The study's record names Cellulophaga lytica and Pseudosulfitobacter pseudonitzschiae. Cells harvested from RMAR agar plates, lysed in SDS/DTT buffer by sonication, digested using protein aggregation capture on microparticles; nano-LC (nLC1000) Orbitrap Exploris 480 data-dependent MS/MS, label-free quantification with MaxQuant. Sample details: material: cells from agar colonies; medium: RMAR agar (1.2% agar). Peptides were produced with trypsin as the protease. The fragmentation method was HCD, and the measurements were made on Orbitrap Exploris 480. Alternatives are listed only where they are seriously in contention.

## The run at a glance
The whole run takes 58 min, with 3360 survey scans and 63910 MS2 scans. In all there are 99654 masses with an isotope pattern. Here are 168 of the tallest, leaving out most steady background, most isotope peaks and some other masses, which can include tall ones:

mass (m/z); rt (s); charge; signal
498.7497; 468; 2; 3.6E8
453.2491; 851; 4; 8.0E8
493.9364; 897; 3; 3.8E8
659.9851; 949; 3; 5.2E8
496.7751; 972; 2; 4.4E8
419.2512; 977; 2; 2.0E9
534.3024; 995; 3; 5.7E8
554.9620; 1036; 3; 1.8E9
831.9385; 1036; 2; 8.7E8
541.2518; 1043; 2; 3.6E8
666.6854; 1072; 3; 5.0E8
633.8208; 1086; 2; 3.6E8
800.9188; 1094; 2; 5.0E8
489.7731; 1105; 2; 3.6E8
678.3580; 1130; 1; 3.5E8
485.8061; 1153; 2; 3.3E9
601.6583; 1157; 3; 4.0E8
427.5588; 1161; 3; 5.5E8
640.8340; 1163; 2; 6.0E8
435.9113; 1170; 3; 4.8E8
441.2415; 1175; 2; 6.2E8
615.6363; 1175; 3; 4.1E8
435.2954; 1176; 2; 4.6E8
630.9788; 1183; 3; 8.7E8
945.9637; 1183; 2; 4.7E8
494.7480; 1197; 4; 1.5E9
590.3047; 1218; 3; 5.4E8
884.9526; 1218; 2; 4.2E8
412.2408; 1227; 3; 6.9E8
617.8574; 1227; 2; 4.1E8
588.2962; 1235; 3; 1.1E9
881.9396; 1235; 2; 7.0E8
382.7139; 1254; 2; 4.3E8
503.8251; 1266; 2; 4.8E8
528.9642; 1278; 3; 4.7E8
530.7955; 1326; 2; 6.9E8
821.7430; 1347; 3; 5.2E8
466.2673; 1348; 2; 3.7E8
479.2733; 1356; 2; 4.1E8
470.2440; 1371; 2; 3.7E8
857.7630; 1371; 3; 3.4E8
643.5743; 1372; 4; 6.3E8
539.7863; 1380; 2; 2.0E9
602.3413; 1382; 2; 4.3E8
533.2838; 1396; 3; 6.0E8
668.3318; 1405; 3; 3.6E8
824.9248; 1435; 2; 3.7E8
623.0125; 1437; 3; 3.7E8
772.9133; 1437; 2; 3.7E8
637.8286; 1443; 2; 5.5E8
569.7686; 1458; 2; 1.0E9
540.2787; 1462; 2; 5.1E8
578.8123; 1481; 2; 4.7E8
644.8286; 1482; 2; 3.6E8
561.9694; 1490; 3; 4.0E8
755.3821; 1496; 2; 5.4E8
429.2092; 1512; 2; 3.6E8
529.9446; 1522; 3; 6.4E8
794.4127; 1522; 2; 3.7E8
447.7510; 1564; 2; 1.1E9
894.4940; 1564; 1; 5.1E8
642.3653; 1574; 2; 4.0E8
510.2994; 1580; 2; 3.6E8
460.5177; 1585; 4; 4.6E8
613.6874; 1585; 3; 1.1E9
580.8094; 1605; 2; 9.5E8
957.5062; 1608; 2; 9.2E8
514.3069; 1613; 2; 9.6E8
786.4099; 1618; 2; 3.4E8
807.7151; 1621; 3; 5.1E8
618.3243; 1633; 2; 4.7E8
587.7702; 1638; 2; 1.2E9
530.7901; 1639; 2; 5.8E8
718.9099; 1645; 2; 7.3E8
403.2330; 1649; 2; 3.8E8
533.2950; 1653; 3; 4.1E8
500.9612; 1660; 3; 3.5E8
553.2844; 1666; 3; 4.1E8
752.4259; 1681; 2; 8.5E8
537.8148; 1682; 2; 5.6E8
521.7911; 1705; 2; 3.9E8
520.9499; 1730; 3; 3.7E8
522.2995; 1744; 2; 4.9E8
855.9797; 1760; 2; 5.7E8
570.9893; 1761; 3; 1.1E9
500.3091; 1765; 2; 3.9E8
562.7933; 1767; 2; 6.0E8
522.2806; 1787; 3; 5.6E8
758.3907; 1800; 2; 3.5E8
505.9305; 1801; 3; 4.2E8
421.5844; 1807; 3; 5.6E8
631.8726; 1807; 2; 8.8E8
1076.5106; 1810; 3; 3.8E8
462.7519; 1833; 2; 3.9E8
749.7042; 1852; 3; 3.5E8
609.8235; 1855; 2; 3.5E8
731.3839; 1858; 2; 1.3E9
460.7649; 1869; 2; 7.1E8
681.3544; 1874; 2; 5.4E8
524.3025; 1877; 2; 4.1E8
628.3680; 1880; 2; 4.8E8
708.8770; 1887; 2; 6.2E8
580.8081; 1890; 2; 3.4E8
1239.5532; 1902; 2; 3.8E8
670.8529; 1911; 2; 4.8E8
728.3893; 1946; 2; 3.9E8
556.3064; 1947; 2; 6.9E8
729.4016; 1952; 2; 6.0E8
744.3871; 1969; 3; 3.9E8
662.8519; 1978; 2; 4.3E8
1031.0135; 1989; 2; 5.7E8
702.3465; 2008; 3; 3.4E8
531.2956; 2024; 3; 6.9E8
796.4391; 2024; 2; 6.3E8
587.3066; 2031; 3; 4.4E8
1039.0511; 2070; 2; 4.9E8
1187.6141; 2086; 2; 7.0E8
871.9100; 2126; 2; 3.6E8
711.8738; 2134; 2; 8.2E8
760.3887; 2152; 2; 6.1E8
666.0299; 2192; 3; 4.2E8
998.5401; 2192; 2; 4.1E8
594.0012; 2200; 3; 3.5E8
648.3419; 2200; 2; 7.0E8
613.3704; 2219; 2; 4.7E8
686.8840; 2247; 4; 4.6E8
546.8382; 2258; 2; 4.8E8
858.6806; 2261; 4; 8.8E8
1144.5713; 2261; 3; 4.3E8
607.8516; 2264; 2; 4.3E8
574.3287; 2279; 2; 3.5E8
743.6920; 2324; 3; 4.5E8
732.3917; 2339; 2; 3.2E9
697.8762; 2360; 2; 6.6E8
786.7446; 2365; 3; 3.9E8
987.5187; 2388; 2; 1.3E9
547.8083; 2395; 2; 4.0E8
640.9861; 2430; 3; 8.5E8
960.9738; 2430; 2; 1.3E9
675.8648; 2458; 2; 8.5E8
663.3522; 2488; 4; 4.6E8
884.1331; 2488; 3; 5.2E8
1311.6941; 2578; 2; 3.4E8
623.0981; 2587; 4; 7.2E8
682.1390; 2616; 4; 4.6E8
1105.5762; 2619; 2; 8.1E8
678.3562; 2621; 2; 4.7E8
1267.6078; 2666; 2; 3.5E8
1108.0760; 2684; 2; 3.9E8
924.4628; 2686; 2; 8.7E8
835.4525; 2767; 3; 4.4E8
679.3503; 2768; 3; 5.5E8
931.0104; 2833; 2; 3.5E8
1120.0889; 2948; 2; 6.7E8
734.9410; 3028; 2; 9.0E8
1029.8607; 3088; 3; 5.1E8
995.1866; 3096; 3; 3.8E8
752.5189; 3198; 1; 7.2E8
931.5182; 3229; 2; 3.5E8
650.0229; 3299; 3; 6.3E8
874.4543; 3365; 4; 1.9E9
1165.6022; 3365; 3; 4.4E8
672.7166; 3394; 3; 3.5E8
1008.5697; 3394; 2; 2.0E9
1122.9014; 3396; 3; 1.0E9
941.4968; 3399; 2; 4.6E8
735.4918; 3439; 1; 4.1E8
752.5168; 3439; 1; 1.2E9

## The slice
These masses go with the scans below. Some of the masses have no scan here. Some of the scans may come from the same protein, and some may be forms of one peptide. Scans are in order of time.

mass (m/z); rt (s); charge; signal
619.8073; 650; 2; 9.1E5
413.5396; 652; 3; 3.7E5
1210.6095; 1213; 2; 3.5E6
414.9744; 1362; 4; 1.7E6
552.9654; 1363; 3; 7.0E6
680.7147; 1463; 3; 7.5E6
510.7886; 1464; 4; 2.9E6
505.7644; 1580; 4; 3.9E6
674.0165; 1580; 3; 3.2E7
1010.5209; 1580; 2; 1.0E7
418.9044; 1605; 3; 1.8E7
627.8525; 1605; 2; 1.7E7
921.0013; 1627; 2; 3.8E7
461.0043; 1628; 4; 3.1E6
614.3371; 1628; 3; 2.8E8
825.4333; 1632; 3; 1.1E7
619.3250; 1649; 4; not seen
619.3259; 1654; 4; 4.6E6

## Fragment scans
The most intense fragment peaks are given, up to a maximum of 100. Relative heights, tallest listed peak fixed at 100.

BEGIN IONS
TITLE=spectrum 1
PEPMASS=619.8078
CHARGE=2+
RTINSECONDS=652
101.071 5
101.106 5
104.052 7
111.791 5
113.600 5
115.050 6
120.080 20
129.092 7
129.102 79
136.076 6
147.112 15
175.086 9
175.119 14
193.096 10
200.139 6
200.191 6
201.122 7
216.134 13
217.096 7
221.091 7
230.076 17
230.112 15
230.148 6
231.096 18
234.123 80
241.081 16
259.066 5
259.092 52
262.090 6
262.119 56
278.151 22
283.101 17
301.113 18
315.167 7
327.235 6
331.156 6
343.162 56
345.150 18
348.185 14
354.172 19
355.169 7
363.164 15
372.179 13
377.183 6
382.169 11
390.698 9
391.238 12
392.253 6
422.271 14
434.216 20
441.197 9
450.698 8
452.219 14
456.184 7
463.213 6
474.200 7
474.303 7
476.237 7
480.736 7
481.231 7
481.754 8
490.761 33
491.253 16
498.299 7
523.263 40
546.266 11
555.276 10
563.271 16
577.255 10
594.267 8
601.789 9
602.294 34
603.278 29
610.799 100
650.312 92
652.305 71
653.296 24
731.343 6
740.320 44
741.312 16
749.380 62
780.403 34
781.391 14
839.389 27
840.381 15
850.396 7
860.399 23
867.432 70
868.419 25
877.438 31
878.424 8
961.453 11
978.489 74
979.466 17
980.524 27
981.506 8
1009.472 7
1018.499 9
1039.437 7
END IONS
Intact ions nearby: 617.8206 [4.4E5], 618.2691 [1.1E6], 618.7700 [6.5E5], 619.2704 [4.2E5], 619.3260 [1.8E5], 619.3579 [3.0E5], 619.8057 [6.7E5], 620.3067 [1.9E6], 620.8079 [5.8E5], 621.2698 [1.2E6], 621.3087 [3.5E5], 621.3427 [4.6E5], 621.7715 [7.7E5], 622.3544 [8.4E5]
Candidate peptides: {"EELSKEAYNR": "almost certain"}
Source protein: Acetyl-CoA hydrolase/transferase (Celly_2056, F0REA3)
Matched peaks: 101.106 = K immonium, 136.076 = Y immonium, 175.119 = y1, 231.096 = a2, 241.081 = b2-H2O, 259.092 = b2, 354.172 = b3-H2O, 372.179 = b3, 390.698 = y6++, 434.216 = y7++, 441.197 = b4-H2O, 452.219 = y3, 481.754 = y8-H2O++, 490.761 = y8++, 523.263 = y4, 555.276 = y9++, 610.799 = precursor-H2O++, 652.305 = y5, 780.403 = y6, 850.396 = y7-NH3, 867.432 = y7, 980.524 = y8
Probably mixed in: NFTQVSSQNSK/2 at m/z 620.30, with 147.112 = y1, 262.119 = b2, 348.185 = y3, 363.164 = b3, 650.312 = y6, 749.380 = y7, 877.438 = y8, 978.489 = y9

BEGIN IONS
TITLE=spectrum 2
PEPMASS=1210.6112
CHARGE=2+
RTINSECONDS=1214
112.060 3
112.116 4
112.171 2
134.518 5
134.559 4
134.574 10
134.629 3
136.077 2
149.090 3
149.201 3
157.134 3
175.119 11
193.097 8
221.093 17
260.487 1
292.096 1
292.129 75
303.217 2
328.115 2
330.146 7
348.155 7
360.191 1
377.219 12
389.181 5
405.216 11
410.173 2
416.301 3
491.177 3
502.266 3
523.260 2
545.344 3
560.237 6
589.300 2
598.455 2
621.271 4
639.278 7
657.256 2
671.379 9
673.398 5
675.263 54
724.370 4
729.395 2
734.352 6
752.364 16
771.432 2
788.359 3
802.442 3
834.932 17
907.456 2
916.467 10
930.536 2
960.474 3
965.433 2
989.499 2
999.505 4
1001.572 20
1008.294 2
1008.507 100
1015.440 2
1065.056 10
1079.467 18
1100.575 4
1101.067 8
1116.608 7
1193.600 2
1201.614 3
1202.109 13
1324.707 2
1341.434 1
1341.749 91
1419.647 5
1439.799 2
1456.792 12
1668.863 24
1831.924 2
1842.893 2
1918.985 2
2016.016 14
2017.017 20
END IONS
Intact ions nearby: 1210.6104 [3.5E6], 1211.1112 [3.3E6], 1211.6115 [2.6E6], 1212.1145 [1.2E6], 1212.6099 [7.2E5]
Candidate peptides: unidentified

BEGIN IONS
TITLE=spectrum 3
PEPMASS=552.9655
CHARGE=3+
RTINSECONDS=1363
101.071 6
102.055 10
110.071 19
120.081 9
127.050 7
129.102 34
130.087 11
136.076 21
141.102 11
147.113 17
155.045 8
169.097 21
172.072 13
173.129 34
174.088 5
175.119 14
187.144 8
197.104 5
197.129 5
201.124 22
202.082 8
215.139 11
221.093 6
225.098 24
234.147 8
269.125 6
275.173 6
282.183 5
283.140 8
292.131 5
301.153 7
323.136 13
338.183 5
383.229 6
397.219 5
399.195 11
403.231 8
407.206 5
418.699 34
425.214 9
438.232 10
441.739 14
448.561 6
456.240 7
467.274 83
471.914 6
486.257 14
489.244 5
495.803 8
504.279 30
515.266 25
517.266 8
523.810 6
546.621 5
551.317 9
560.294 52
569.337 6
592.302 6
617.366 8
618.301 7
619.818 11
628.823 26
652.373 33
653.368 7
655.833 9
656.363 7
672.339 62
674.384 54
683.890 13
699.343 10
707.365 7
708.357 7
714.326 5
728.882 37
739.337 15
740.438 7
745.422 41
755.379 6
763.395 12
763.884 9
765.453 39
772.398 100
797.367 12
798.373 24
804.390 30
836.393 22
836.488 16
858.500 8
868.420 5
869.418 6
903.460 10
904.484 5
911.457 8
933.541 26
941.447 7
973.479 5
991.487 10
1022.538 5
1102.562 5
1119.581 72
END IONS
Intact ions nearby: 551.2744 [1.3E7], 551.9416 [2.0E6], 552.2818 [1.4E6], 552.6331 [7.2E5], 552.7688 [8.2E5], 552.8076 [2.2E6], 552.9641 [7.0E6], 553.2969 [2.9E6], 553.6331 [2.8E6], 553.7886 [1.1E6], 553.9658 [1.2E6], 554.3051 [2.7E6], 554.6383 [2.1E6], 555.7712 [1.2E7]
Candidate peptides: {"ISISHPNFREELSK": "almost certain"}
Source protein: Acetyl-CoA hydrolase/transferase (Celly_2056, F0REA3)
Matched peaks: 102.055 = E immonium, 110.071 = H immonium, 120.081 = F immonium, 129.102 = y1-H2O, 130.087 = y1-NH3, 147.113 = y1, 173.129 = a2, 201.124 = b2, 234.147 = y2, 338.183 = int(ISH), 383.229 = b4-H2O, 425.214 = int(SISH), 448.561 = y11+++, 486.257 = y12+++, 515.266 = y13+++, 560.294 = y9++, 619.818 = y10-H2O++, 628.823 = y10++, 655.833 = b11++, 672.339 = y11++, 728.882 = y12++, 763.395 = y13-H2O++, 763.884 = y13-NH3++, 772.398 = y13++, 1102.562 = y9-NH3, 1119.581 = y9

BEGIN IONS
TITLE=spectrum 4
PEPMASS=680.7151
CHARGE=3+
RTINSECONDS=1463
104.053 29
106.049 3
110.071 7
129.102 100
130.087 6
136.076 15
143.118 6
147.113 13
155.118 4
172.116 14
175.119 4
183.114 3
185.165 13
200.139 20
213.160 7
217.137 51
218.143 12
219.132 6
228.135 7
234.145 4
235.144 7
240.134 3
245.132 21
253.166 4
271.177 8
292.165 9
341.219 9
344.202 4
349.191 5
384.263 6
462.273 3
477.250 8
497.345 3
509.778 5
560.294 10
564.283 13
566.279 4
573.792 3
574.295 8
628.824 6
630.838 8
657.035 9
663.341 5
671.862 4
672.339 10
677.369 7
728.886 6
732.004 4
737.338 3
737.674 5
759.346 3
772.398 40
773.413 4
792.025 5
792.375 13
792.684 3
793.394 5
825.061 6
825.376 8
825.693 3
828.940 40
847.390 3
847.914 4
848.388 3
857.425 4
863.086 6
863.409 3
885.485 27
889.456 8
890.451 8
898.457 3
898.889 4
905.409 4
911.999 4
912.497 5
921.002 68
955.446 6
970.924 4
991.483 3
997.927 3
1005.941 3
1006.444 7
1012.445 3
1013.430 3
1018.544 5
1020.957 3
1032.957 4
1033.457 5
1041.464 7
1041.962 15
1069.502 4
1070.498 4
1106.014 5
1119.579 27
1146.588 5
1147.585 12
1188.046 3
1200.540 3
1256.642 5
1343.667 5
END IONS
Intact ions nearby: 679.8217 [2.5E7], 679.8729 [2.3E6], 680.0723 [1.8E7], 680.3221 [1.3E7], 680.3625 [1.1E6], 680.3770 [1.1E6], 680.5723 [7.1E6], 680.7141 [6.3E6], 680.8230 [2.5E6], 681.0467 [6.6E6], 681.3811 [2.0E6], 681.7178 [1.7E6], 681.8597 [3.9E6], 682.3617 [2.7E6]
Against scan 3, this peptide measures about 383.25 Da heavier. Recurring here: that scan's y1, y2, y9, y9++, y10++, y11++, y12++ and y13++.
Candidate peptides: {"AKALISISHPNFREELSK": "almost certain"}
Source protein: Acetyl-CoA hydrolase/transferase (Celly_2056, F0REA3)
Matched peaks: 110.071 = H immonium, 129.102 = y1-H2O, 130.087 = y1-NH3, 147.113 = y1, 183.114 = b2-NH3, 200.139 = b2, 234.145 = y2, 253.166 = b3-H2O, 271.177 = b3, 384.263 = b4, 497.345 = b5, 560.294 = y9++, 628.824 = y10++, 657.035 = y17+++, 663.341 = y11-H2O++, 672.339 = y11++, 728.886 = y12++, 772.398 = y13++, 828.940 = y14++, 885.485 = y15++, 911.999 = y16-H2O++, 912.497 = y16-H2O++ isotope, 921.002 = y16++, 1119.579 = y9, 1256.642 = y10, 1343.667 = y11
Probably mixed in: MLVYKAAMDKDNHENYDLSGAMAK/4 at m/z 679.57, with 245.132 = b2, 344.202 = b3, 349.191 = y3, 477.250 = y5, 564.283 = y6, 677.369 = y7, 1069.502 = y10

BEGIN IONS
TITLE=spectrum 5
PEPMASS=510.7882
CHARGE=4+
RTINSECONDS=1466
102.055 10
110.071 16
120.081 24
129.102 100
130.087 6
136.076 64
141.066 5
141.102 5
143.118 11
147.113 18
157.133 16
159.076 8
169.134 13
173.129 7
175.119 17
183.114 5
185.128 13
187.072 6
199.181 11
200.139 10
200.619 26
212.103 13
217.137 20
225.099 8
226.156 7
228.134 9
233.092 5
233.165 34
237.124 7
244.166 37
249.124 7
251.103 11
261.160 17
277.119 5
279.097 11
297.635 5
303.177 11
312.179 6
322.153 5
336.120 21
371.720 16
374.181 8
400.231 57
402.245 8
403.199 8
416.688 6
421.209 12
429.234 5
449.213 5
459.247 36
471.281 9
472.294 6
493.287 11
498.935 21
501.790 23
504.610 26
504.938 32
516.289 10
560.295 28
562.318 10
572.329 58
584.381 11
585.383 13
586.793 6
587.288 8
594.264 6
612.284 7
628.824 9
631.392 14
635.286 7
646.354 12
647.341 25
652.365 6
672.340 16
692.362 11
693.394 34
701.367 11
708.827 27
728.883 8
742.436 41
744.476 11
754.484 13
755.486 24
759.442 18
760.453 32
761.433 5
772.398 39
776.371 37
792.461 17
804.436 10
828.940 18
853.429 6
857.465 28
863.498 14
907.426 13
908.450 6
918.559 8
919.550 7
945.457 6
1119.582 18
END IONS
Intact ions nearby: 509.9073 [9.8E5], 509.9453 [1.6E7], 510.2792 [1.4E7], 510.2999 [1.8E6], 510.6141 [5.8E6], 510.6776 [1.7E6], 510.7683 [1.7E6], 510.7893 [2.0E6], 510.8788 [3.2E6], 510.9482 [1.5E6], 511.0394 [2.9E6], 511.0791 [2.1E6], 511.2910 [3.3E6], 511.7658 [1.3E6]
Same neutral mass as scan 4, in a different charge state and at about the same time. Recurring here: scan 4's y1, y9, y9++, y10++, y11++, y12++, y13++ and y14++.
Candidate peptides: {"AKALISISHPNFREELSK": "highly likely"}
Source protein: Acetyl-CoA hydrolase/transferase (Celly_2056, F0REA3)
Matched peaks: 102.055 = E immonium, 110.071 = H immonium, 120.081 = F immonium, 129.102 = y1-H2O, 130.087 = y1-NH3, 147.113 = y1, 183.114 = b2-NH3, 200.139 = b2, 459.247 = y4-NH3, 560.295 = y9++, 584.381 = b6, 628.824 = y10++, 672.340 = y11++, 728.883 = y12++, 772.398 = y13++, 828.940 = y14++, 1119.582 = y9

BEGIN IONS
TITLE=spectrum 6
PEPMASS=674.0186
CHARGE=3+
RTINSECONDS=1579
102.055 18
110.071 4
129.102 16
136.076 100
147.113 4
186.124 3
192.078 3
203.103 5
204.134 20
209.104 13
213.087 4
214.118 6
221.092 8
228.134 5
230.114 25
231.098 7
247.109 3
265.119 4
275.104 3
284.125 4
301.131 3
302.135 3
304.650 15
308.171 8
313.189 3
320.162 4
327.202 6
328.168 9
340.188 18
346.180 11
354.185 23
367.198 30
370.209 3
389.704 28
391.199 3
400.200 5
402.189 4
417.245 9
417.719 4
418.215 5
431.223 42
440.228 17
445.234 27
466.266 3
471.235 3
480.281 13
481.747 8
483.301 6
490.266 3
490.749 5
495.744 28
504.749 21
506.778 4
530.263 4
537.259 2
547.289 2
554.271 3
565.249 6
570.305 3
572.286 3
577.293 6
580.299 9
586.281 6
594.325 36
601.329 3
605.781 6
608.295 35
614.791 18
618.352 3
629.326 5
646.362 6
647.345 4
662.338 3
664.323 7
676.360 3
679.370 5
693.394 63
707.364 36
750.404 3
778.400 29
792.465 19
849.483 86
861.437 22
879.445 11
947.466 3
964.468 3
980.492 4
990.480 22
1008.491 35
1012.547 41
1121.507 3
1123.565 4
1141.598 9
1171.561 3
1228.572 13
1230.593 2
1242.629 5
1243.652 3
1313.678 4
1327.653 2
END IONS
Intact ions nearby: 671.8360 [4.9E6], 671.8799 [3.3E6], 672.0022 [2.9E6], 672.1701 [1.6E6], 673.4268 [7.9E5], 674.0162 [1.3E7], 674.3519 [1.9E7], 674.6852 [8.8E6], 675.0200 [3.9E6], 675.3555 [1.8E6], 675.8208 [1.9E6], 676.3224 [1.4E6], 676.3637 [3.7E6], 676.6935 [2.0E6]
Candidate peptides: {"AHVHYVATEYGVVNLYGK": "almost certain"}
Source protein: Acetyl-CoA hydrolase/transferase (Celly_2056, F0REA3)
Matched peaks: 102.055 = E immonium, 110.071 = H immonium, 129.102 = y1-H2O, 136.076 = Y immonium, 147.113 = y1, 186.124 = y2-H2O, 203.103 = int(TE-CO), 204.134 = y2, 209.104 = b2, 213.087 = int(TE-H2O), 214.118 = int(VN), 221.092 = int(YG), 228.134 = int(NL), 231.098 = int(TE), 284.125 = int(ATE-H2O), 301.131 = int(HY), 302.135 = int(ATE), 304.650 = b5++, 308.171 = b3, 313.189 = int(VVN), 320.162 = int(YGV), 327.202 = int(VNL), 354.185 = b6++, 367.198 = y3, 370.209 = int(GVVN), 389.704 = b7++, 391.199 = int(NLY), 400.200 = int(VHY), 431.223 = b8-H2O++, 440.228 = b8++, 445.234 = b4, 471.235 = int(HYVA), 480.281 = y4, 490.266 = int(VNLY), 495.744 = b9-H2O++, 504.749 = b9++, 506.778 = y9++, 537.259 = int(HVHY), 577.293 = y5-NH3, 580.299 = a5, 586.281 = b10++, 594.325 = y5, 605.781 = b11-H2O++, 608.295 = b5, 614.791 = b11++, 664.323 = b12++, 679.370 = a6, 693.394 = y6, 707.364 = b6, 750.404 = a7, 778.400 = b7, 792.465 = y7, 849.483 = y8, 861.437 = b8-H2O, 879.445 = b8, 980.492 = a9, 990.480 = b9-H2O, 1008.491 = b9, 1012.547 = y9, 1141.598 = y10, 1171.561 = b10, 1228.572 = b11, 1242.629 = y11, 1313.678 = y12, 1327.653 = b12

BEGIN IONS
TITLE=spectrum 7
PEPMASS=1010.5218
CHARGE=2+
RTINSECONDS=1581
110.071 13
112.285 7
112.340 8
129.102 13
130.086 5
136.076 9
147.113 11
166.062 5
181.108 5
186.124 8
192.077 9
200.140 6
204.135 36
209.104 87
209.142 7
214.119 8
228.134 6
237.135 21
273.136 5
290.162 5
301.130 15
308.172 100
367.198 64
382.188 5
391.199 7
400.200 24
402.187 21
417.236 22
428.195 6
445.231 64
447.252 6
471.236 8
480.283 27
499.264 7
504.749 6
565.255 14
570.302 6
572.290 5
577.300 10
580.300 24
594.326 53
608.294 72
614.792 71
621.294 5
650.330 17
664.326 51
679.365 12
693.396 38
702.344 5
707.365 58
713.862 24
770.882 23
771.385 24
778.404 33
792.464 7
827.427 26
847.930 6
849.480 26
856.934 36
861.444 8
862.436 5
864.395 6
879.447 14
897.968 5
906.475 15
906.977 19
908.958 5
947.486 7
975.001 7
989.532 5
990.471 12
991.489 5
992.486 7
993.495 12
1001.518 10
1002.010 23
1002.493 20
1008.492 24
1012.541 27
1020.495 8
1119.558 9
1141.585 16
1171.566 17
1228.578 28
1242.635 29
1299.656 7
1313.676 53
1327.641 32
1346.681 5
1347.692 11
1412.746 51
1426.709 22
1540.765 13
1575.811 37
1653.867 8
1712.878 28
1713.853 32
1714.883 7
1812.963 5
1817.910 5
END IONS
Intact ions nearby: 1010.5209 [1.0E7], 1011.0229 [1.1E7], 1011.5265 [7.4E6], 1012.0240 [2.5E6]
Same neutral mass as scan 6, in a different charge state and at about the same time. The peaks in common include scan 6's y5, y6, y7, y8, y9, y10, y11 and y12.
Candidate peptides: {"AHVHYVATEYGVVNLYGK": "almost certain"}
Source protein: Acetyl-CoA hydrolase/transferase (Celly_2056, F0REA3)
Matched peaks: 110.071 = H immonium, 129.102 = y1-H2O, 130.086 = y1-NH3, 136.076 = Y immonium, 147.113 = y1, 181.108 = a2, 186.124 = y2-H2O, 200.140 = int(NL-CO), 204.135 = y2, 209.104 = b2, 209.142 = int(HV-CO), 214.119 = int(VN), 228.134 = int(NL), 237.135 = int(HV), 273.136 = int(HY-CO), 290.162 = b3-H2O, 301.130 = int(HY), 308.172 = b3, 367.198 = y3, 391.199 = int(NLY), 400.200 = int(VHY), 417.236 = a4, 445.231 = b4, 471.236 = int(HYVA), 480.283 = y4, 499.264 = int(VHYV), 504.749 = b9++, 577.300 = y5-NH3, 580.300 = a5, 594.326 = y5, 608.294 = b5, 614.792 = b11++, 664.326 = b12++, 679.365 = a6, 693.396 = y6, 707.365 = b6, 713.862 = b13++, 770.882 = b14++, 771.385 = b14++ isotope, 778.404 = b7, 792.464 = y7, 827.427 = b15++, 847.930 = y15-H2O++, 849.480 = y8, 856.934 = y15++, 861.444 = b8-H2O, 879.447 = b8, 897.968 = y16-NH3++, 906.475 = y16++, 906.977 = y16++ isotope, 908.958 = b16++, 975.001 = y17++, 990.471 = b9-H2O, 1001.518 = precursor-H2O++, 1002.010 = precursor-NH3++, 1008.492 = b9, 1012.541 = y9, 1141.585 = y10, 1171.566 = b10, 1228.578 = b11, 1242.635 = y11, 1299.656 = a12, 1313.676 = y12, 1327.641 = b12, 1412.746 = y13, 1426.709 = b13, 1540.765 = b14, 1575.811 = y14, 1712.878 = y15

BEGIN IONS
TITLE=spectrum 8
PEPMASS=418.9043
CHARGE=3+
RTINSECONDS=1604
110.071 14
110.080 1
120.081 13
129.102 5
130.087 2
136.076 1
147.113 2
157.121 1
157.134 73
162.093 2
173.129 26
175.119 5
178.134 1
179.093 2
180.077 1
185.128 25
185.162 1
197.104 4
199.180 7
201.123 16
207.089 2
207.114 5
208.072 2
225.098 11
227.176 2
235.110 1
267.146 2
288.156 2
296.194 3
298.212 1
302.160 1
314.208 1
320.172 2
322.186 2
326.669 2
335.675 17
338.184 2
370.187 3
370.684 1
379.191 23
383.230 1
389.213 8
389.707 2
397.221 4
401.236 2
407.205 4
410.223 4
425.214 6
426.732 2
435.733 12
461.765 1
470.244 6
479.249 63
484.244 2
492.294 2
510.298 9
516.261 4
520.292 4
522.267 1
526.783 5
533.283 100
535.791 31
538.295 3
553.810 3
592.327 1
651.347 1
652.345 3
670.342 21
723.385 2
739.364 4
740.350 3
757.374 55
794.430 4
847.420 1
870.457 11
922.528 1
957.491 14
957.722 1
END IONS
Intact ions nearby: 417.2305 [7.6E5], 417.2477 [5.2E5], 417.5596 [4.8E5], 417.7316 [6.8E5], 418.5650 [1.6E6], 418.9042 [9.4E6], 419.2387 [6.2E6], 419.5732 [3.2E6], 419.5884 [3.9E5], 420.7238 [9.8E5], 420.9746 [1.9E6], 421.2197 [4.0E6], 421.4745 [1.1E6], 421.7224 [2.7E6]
Candidate peptides: {"ALISISHPNFR": "almost certain"}
Source protein: Acetyl-CoA hydrolase/transferase (Celly_2056, F0REA3)
Matched peaks: 110.071 = H immonium, 120.081 = F immonium, 157.134 = a2, 173.129 = int(IS-CO), 175.119 = y1, 185.128 = b2, 197.104 = int(SH-CO), 199.180 = int(LI-CO), 201.123 = int(IS), 207.089 = int(SH-H2O), 225.098 = int(SH), 227.176 = int(LI), 267.146 = y4++, 288.156 = int(SIS), 296.194 = int(LIS-H2O), 298.212 = b3, 314.208 = int(LIS), 320.172 = int(ISH-H2O), 322.186 = y2, 335.675 = y5++, 338.184 = int(ISH), 370.187 = y6-H2O++, 379.191 = y6++, 401.236 = b8-H2O++, 425.214 = int(SISH), 435.733 = y7++, 470.244 = y8-H2O++, 479.249 = y8++, 516.261 = y4-NH3, 526.783 = y9-H2O++, 533.283 = y4, 535.791 = y9++, 592.327 = y10++, 670.342 = y5, 739.364 = y6-H2O, 740.350 = y6-NH3, 757.374 = y6, 870.457 = y7, 957.491 = y8

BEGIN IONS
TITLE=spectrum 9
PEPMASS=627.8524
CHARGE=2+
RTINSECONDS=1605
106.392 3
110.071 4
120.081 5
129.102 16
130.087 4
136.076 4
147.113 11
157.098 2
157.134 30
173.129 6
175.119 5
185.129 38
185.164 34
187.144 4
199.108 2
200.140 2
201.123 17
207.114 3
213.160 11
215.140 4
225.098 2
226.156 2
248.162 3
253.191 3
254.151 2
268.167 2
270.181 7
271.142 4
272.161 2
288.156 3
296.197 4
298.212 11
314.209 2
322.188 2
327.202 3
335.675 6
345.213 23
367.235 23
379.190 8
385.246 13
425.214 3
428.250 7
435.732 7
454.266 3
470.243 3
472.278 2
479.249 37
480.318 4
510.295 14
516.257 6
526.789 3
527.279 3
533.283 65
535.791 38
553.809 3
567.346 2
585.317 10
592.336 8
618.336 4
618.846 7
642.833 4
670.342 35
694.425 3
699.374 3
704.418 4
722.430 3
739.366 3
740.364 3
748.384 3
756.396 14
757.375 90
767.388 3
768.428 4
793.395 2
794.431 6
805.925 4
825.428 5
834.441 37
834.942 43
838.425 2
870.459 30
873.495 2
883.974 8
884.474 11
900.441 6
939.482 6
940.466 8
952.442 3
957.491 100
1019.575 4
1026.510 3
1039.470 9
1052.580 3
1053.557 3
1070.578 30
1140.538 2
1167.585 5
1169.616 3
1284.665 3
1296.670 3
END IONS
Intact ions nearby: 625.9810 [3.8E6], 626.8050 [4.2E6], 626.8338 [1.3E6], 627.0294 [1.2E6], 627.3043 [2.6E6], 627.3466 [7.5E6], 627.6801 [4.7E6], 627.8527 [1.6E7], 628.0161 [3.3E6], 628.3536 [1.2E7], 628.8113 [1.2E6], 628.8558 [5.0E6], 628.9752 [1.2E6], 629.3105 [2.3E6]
The same neutral mass as scan 8, at another charge and at about the same time. Recurring here: that scan's y6, y6++, y7, y7++, y8, y8++, y9++ and y10++.
Candidate peptides: {"ALISISHPNFR": "almost certain"}
Source protein: Acetyl-CoA hydrolase/transferase (Celly_2056, F0REA3)
Matched peaks: 110.071 = H immonium, 120.081 = F immonium, 157.134 = a2, 173.129 = int(IS-CO), 175.119 = y1, 185.129 = b2, 201.123 = int(IS), 225.098 = int(SH), 288.156 = int(SIS), 296.197 = int(LIS-H2O), 298.212 = b3, 314.209 = int(LIS), 322.188 = y2, 335.675 = y5++, 367.235 = b4-H2O, 379.190 = y6++, 385.246 = b4, 425.214 = int(SISH), 435.732 = y7++, 470.243 = y8-H2O++, 479.249 = y8++, 480.318 = b5-H2O, 516.257 = y4-NH3, 526.789 = y9-H2O++, 527.279 = y9-NH3++, 533.283 = y4, 535.791 = y9++, 567.346 = b6-H2O, 592.336 = y10++, 618.846 = precursor-H2O++, 670.342 = y5, 739.366 = y6-H2O, 757.375 = y6, 870.459 = y7, 939.482 = y8-H2O, 940.466 = y8-NH3, 957.491 = y8, 1053.557 = y9-NH3, 1070.578 = y9

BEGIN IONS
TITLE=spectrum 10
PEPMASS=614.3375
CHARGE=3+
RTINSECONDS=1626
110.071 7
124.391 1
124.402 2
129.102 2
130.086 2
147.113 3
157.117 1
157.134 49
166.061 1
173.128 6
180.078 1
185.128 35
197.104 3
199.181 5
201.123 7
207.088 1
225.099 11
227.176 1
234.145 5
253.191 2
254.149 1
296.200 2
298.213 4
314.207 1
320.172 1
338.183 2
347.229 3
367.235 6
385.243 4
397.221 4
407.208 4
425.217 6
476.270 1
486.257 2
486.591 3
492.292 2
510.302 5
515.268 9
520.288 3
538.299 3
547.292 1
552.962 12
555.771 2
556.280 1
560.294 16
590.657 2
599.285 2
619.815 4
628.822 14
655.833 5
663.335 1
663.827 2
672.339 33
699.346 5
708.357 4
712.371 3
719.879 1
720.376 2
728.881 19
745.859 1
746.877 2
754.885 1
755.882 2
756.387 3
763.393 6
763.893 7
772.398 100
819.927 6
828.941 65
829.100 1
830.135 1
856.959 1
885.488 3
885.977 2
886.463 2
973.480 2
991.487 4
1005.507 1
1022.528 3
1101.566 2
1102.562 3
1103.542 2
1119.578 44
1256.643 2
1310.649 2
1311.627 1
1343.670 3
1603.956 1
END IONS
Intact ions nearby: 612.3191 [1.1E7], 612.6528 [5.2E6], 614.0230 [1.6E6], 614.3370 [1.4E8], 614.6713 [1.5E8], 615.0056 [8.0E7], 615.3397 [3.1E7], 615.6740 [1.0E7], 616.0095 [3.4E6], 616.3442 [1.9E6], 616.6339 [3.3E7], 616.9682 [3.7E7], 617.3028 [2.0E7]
Against scan 3, this peptide measures about 184.12 Da heavier. The peaks in common include that scan's y2, y9, y9++, y10++, y11++, y12++, y13++ and y13+++. Moved by the same mass: that scan's b2 to 385.243 (b4 here).
Candidate peptides: {"ALISISHPNFREELSK": "almost certain"}
Source protein: Acetyl-CoA hydrolase/transferase (Celly_2056, F0REA3)
Matched peaks: 110.071 = H immonium, 129.102 = y1-H2O, 130.086 = y1-NH3, 147.113 = y1, 157.134 = a2, 173.128 = int(IS-CO), 185.128 = b2, 197.104 = int(SH-CO), 199.181 = int(LI-CO), 201.123 = int(IS), 207.088 = int(SH-H2O), 225.099 = int(SH), 227.176 = int(LI), 234.145 = y2, 296.200 = int(LIS-H2O), 298.213 = b3, 314.207 = int(LIS), 320.172 = int(ISH-H2O), 338.183 = int(ISH), 347.229 = y3, 367.235 = b4-H2O, 385.243 = b4, 425.217 = int(SISH), 476.270 = y4, 515.268 = y13+++, 552.962 = y14+++, 560.294 = y9++, 590.657 = y15+++, 619.815 = y10-H2O++, 628.822 = y10++, 663.335 = y11-H2O++, 663.827 = y11-NH3++, 672.339 = y11++, 719.879 = y12-H2O++, 720.376 = y12-H2O++ isotope, 728.881 = y12++, 763.393 = y13-H2O++, 763.893 = y13-H2O++ isotope, 772.398 = y13++, 819.927 = y14-H2O++, 828.941 = y14++, 885.488 = y15++, 1005.507 = y8-NH3, 1022.528 = y8, 1101.566 = y9-H2O, 1102.562 = y9-NH3, 1119.578 = y9, 1256.643 = y10, 1343.670 = y11

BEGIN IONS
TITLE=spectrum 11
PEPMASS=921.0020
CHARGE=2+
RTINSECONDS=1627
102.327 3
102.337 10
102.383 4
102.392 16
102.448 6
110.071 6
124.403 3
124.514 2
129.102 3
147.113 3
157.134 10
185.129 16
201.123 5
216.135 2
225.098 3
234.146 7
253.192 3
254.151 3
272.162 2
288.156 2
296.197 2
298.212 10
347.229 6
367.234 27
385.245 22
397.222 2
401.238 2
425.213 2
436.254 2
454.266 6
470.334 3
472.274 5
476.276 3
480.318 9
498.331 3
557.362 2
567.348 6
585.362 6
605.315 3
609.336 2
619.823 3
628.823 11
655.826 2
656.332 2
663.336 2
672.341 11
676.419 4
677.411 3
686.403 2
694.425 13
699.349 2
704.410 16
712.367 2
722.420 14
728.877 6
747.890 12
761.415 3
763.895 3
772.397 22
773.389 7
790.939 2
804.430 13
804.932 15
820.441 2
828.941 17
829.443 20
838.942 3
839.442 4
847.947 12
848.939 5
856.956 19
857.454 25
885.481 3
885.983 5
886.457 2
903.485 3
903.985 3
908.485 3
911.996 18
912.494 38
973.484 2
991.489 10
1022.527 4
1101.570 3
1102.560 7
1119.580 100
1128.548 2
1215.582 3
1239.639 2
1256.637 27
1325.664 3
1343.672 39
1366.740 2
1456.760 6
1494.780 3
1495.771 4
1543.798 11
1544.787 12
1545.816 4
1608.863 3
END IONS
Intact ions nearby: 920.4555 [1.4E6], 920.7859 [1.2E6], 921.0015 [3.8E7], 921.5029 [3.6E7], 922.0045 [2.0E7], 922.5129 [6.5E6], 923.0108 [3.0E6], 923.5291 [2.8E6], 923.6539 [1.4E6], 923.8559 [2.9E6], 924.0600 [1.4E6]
Same neutral mass as scan 10, in a different charge state and at about the same time. The peaks in common include scan 10's y10, y10++, y11, y11++, y12++, y13++, y14++ and y15++.
Candidate peptides: {"ALISISHPNFREELSK": "almost certain"}
Source protein: Acetyl-CoA hydrolase/transferase (Celly_2056, F0REA3)
Matched peaks: 110.071 = H immonium, 129.102 = y1-H2O, 147.113 = y1, 157.134 = a2, 185.129 = b2, 201.123 = int(IS), 216.135 = y2-H2O, 225.098 = int(SH), 234.146 = y2, 288.156 = int(SIS), 298.212 = b3, 347.229 = y3, 367.234 = b4-H2O, 385.245 = b4, 401.238 = b8-H2O++, 425.213 = int(SISH), 470.334 = a5, 476.276 = y4, 480.318 = b5-H2O, 498.331 = b5, 557.362 = a6, 567.348 = b6-H2O, 585.362 = b6, 605.315 = y5, 619.823 = y10-H2O++, 628.823 = y10++, 663.336 = y11-H2O++, 672.341 = y11++, 694.425 = a7, 704.410 = b7-H2O, 722.420 = b7, 728.877 = y12++, 747.890 = b13++, 761.415 = y6, 772.397 = y13++, 804.430 = b14++, 804.932 = b14++ isotope, 828.941 = y14++, 829.443 = y14++ isotope, 838.942 = b15-H2O++, 839.442 = b15-NH3++, 847.947 = b15++, 885.481 = y15++, 885.983 = y15++ isotope, 908.485 = y7, 911.996 = precursor-H2O++, 912.494 = precursor-NH3++, 1022.527 = y8, 1101.570 = y9-H2O, 1102.560 = y9-NH3, 1119.580 = y9, 1256.637 = y10, 1325.664 = y11-H2O, 1343.672 = y11, 1456.760 = y12, 1494.780 = b13, 1495.771 = b13 isotope, 1543.798 = y13

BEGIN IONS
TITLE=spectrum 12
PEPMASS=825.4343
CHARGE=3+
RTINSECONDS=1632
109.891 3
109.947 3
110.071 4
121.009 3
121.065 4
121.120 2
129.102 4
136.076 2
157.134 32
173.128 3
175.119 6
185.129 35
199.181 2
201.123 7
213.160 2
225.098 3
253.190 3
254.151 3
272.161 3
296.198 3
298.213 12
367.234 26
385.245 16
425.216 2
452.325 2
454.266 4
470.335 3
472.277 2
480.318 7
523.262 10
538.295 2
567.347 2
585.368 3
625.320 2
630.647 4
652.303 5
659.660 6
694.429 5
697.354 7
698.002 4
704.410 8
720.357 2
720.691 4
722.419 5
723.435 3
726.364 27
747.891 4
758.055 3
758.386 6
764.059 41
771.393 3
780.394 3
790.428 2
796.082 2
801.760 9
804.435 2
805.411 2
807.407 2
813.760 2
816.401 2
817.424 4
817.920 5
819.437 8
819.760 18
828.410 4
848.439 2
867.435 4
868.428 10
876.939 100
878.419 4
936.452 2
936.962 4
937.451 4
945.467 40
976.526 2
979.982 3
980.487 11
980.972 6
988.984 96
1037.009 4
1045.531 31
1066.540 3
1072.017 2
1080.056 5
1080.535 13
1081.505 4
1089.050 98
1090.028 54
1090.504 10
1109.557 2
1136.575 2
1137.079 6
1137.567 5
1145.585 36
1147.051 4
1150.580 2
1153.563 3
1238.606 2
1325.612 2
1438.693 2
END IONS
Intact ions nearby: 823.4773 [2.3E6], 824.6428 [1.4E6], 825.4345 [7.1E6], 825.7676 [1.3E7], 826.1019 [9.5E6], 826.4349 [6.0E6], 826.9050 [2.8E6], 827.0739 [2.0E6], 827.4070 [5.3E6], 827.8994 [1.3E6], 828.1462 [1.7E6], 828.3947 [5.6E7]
Relative to scan 10, the neutral mass is about 633.29 Da heavier. Recurring here: that scan's b2, b3 and b4. Shifted by that mass, divided by the ion's charge: that scan's y1 to 780.394 (y6 here), y2 to 867.435 (y7 here), y4 to 1109.557 (y9 here), y9++ to 876.939 (y14++ here), y10++ to 945.467 (y15++ here).
Candidate peptides: {"ALISISHPNFREELSKEAYNR": "almost certain"}
Source protein: Acetyl-CoA hydrolase/transferase (Celly_2056, F0REA3)
Matched peaks: 110.071 = H immonium, 136.076 = Y immonium, 157.134 = a2, 173.128 = int(IS-CO), 175.119 = y1, 185.129 = b2, 201.123 = int(IS), 225.098 = int(SH), 298.213 = b3, 367.234 = b4-H2O, 385.245 = b4, 425.216 = y7-H2O++, 480.318 = b5-H2O, 523.262 = y4, 567.347 = b6-H2O, 585.368 = b6, 652.303 = y5, 694.429 = a7, 704.410 = b7-H2O, 722.419 = b7, 726.364 = y18+++, 747.891 = b13++, 764.059 = y19+++, 771.393 = y12++, 780.394 = y6, 804.435 = b14++, 819.437 = precursor-H2O+++, 819.760 = precursor-NH3+++, 828.410 = y13++, 867.435 = y7, 868.428 = y14-NH3++, 876.939 = y14++, 936.452 = y15-H2O++, 936.962 = y15-NH3++, 945.467 = y15++, 976.526 = b17++, 979.982 = y16-H2O++, 988.984 = y16++, 1037.009 = y17-NH3++, 1045.531 = y17++, 1080.535 = y18-NH3++, 1089.050 = y18++, 1109.557 = y9, 1136.575 = y19-H2O++, 1137.079 = y19-NH3++, 1145.585 = y19++, 1150.580 = b20++, 1238.606 = y10

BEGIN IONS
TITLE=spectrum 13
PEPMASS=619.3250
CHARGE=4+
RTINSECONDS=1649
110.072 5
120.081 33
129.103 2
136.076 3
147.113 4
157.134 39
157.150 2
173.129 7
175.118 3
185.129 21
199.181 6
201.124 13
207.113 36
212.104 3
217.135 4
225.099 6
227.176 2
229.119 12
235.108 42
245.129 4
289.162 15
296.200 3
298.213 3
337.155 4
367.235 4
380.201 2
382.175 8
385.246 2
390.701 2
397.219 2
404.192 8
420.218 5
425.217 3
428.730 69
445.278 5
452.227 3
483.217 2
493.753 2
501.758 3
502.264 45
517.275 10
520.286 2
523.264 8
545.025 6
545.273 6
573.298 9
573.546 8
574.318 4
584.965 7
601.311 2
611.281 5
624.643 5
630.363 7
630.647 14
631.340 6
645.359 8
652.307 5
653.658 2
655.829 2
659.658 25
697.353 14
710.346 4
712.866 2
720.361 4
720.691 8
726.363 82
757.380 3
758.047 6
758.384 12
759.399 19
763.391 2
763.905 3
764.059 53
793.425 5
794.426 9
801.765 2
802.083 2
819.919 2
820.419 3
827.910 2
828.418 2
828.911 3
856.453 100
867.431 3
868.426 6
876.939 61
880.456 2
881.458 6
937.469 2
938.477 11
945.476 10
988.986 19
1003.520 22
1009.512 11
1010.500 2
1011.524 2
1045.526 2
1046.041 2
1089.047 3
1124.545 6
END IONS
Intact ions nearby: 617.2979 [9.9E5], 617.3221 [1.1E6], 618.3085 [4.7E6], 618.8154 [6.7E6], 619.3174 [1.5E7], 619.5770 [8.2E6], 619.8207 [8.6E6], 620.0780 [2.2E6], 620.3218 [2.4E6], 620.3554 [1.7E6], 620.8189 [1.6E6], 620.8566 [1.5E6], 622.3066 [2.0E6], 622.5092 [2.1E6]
The same neutral mass as scan 12, at another charge and at about the same time. The peaks in common include that scan's y13++, y14++, y15++, y16++, y17++, y18++, y18+++ and y19+++.
Candidate peptides: {"ALISISHPNFREELSKEAYNR": "almost certain"}
Source protein: Acetyl-CoA hydrolase/transferase (Celly_2056, F0REA3)
Matched peaks: 110.072 = H immonium, 120.081 = F immonium, 136.076 = Y immonium, 157.134 = a2, 173.129 = int(IS-CO), 175.118 = y1, 185.129 = b2, 199.181 = int(LI-CO), 201.124 = int(IS), 212.104 = int(PN), 225.099 = int(SH), 227.176 = int(LI), 289.162 = y2, 298.213 = b3, 367.235 = b4-H2O, 385.246 = b4, 390.701 = y6++, 425.217 = y7-H2O++, 452.227 = y3, 523.264 = y4, 545.025 = y18++++, 545.273 = y18++++ isotope, 573.298 = y19++++, 573.546 = y19++++ isotope, 584.965 = y14+++, 630.647 = y15+++, 652.307 = y5, 659.658 = y16+++, 697.353 = y17+++, 726.363 = y18+++, 764.059 = y19+++, 828.418 = y13++, 867.431 = y7, 868.426 = y14-NH3++, 876.939 = y14++, 945.476 = y15++, 988.986 = y16++, 1003.520 = b18-NH3++, 1045.526 = y17++, 1089.047 = y18++
Probably mixed in: SFFPNAEAQVK/2 at m/z 619.31, with 147.113 = y1, 235.108 = b2, 382.175 = b3, 445.278 = y4, 574.318 = y5, 645.359 = y6, 759.399 = y7, 856.453 = y8

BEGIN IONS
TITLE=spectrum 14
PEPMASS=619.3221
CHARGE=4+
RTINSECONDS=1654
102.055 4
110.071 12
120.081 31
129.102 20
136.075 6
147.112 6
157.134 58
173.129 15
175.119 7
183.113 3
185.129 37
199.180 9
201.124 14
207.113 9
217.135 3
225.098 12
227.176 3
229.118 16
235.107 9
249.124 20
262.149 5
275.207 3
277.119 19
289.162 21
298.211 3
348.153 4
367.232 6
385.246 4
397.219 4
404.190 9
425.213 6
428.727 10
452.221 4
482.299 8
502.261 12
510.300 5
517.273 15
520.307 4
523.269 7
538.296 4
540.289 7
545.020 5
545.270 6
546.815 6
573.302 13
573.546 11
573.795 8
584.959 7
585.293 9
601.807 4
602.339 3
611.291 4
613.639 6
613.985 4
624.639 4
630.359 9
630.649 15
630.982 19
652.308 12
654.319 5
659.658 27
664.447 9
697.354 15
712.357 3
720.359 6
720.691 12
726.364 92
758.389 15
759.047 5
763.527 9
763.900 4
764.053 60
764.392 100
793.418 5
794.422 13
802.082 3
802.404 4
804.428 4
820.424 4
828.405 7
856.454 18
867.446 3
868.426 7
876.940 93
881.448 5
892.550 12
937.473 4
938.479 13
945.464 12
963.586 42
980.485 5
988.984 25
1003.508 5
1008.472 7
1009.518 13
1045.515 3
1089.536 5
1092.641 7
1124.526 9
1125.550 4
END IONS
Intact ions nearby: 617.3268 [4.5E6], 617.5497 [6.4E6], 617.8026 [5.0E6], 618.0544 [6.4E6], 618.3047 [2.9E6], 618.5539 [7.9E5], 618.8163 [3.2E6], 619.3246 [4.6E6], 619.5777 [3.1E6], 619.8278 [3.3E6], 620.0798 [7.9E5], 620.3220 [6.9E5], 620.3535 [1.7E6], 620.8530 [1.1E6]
The same precursor as scan 13 and at about the same time. Recurring here: that scan's y15++, y15+++, y16++, y16+++, y17++, y17+++, y18+++ and y19+++.
Candidate peptides: {"ALISISHPNFREELSKEAYNR": "highly likely"}
Source protein: Acetyl-CoA hydrolase/transferase (Celly_2056, F0REA3)
Matched peaks: 102.055 = E immonium, 110.071 = H immonium, 120.081 = F immonium, 136.075 = Y immonium, 157.134 = a2, 173.129 = int(IS-CO), 175.119 = y1, 183.113 = int(IS-H2O), 185.129 = b2, 199.180 = int(LI-CO), 201.124 = int(IS), 207.113 = int(AY-CO), 225.098 = int(SH), 227.176 = int(LI), 235.107 = int(AY), 289.162 = y2, 298.211 = b3, 367.232 = b4-H2O, 385.246 = b4, 425.213 = y7-H2O++, 452.221 = y3, 523.269 = y4, 584.959 = y14+++, 585.293 = y14+++ isotope, 611.291 = y10-NH3++, 630.649 = y15+++, 630.982 = y15+++ isotope, 652.308 = y5, 659.658 = y16+++, 697.354 = y17+++, 726.364 = y18+++, 764.053 = y19+++, 764.392 = y19+++ isotope, 804.428 = b14++, 828.405 = y13++, 867.446 = y7, 868.426 = y14-NH3++, 876.940 = y14++, 945.464 = y15++, 980.485 = y16-NH3++, 988.984 = y16++, 1003.508 = b18-NH3++, 1045.515 = y17++

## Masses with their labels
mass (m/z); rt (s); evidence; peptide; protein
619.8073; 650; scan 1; EELSKEAYNR; Acetyl-CoA hydrolase/transferase (F0REA3)
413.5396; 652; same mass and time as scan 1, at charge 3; EELSKEAYNR; Acetyl-CoA hydrolase/transferase (F0REA3)
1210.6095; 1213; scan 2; not assigned; -
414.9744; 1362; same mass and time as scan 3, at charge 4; ISISHPNFREELSK; Acetyl-CoA hydrolase/transferase (F0REA3)
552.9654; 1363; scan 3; ISISHPNFREELSK; Acetyl-CoA hydrolase/transferase (F0REA3)
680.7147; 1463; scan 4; AKALISISHPNFREELSK; Acetyl-CoA hydrolase/transferase (F0REA3)
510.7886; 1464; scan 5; AKALISISHPNFREELSK; Acetyl-CoA hydrolase/transferase (F0REA3)
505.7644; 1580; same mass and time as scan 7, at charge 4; AHVHYVATEYGVVNLYGK; Acetyl-CoA hydrolase/transferase (F0REA3)
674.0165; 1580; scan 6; AHVHYVATEYGVVNLYGK; Acetyl-CoA hydrolase/transferase (F0REA3)
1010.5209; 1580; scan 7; AHVHYVATEYGVVNLYGK; Acetyl-CoA hydrolase/transferase (F0REA3)
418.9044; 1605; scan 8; ALISISHPNFR; Acetyl-CoA hydrolase/transferase (F0REA3)
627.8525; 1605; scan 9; ALISISHPNFR; Acetyl-CoA hydrolase/transferase (F0REA3)
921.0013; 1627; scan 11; ALISISHPNFREELSK; Acetyl-CoA hydrolase/transferase (F0REA3)
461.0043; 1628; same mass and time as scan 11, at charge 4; ALISISHPNFREELSK; Acetyl-CoA hydrolase/transferase (F0REA3)
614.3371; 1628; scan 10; ALISISHPNFREELSK; Acetyl-CoA hydrolase/transferase (F0REA3)
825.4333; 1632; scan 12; ALISISHPNFREELSKEAYNR; Acetyl-CoA hydrolase/transferase (F0REA3)
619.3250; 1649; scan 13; ALISISHPNFREELSKEAYNR; Acetyl-CoA hydrolase/transferase (F0REA3)
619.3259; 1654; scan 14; ALISISHPNFREELSKEAYNR; Acetyl-CoA hydrolase/transferase (F0REA3)

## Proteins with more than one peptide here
- Scans 1, 3, 4, 5, 6, 7, 8, 9, 10, 11, 12, 13 and 14: 7 peptides of Acetyl-CoA hydrolase/transferase (Celly_2056, F0REA3). These scans cover residues 374-391 and 397-419 of its 422 residues.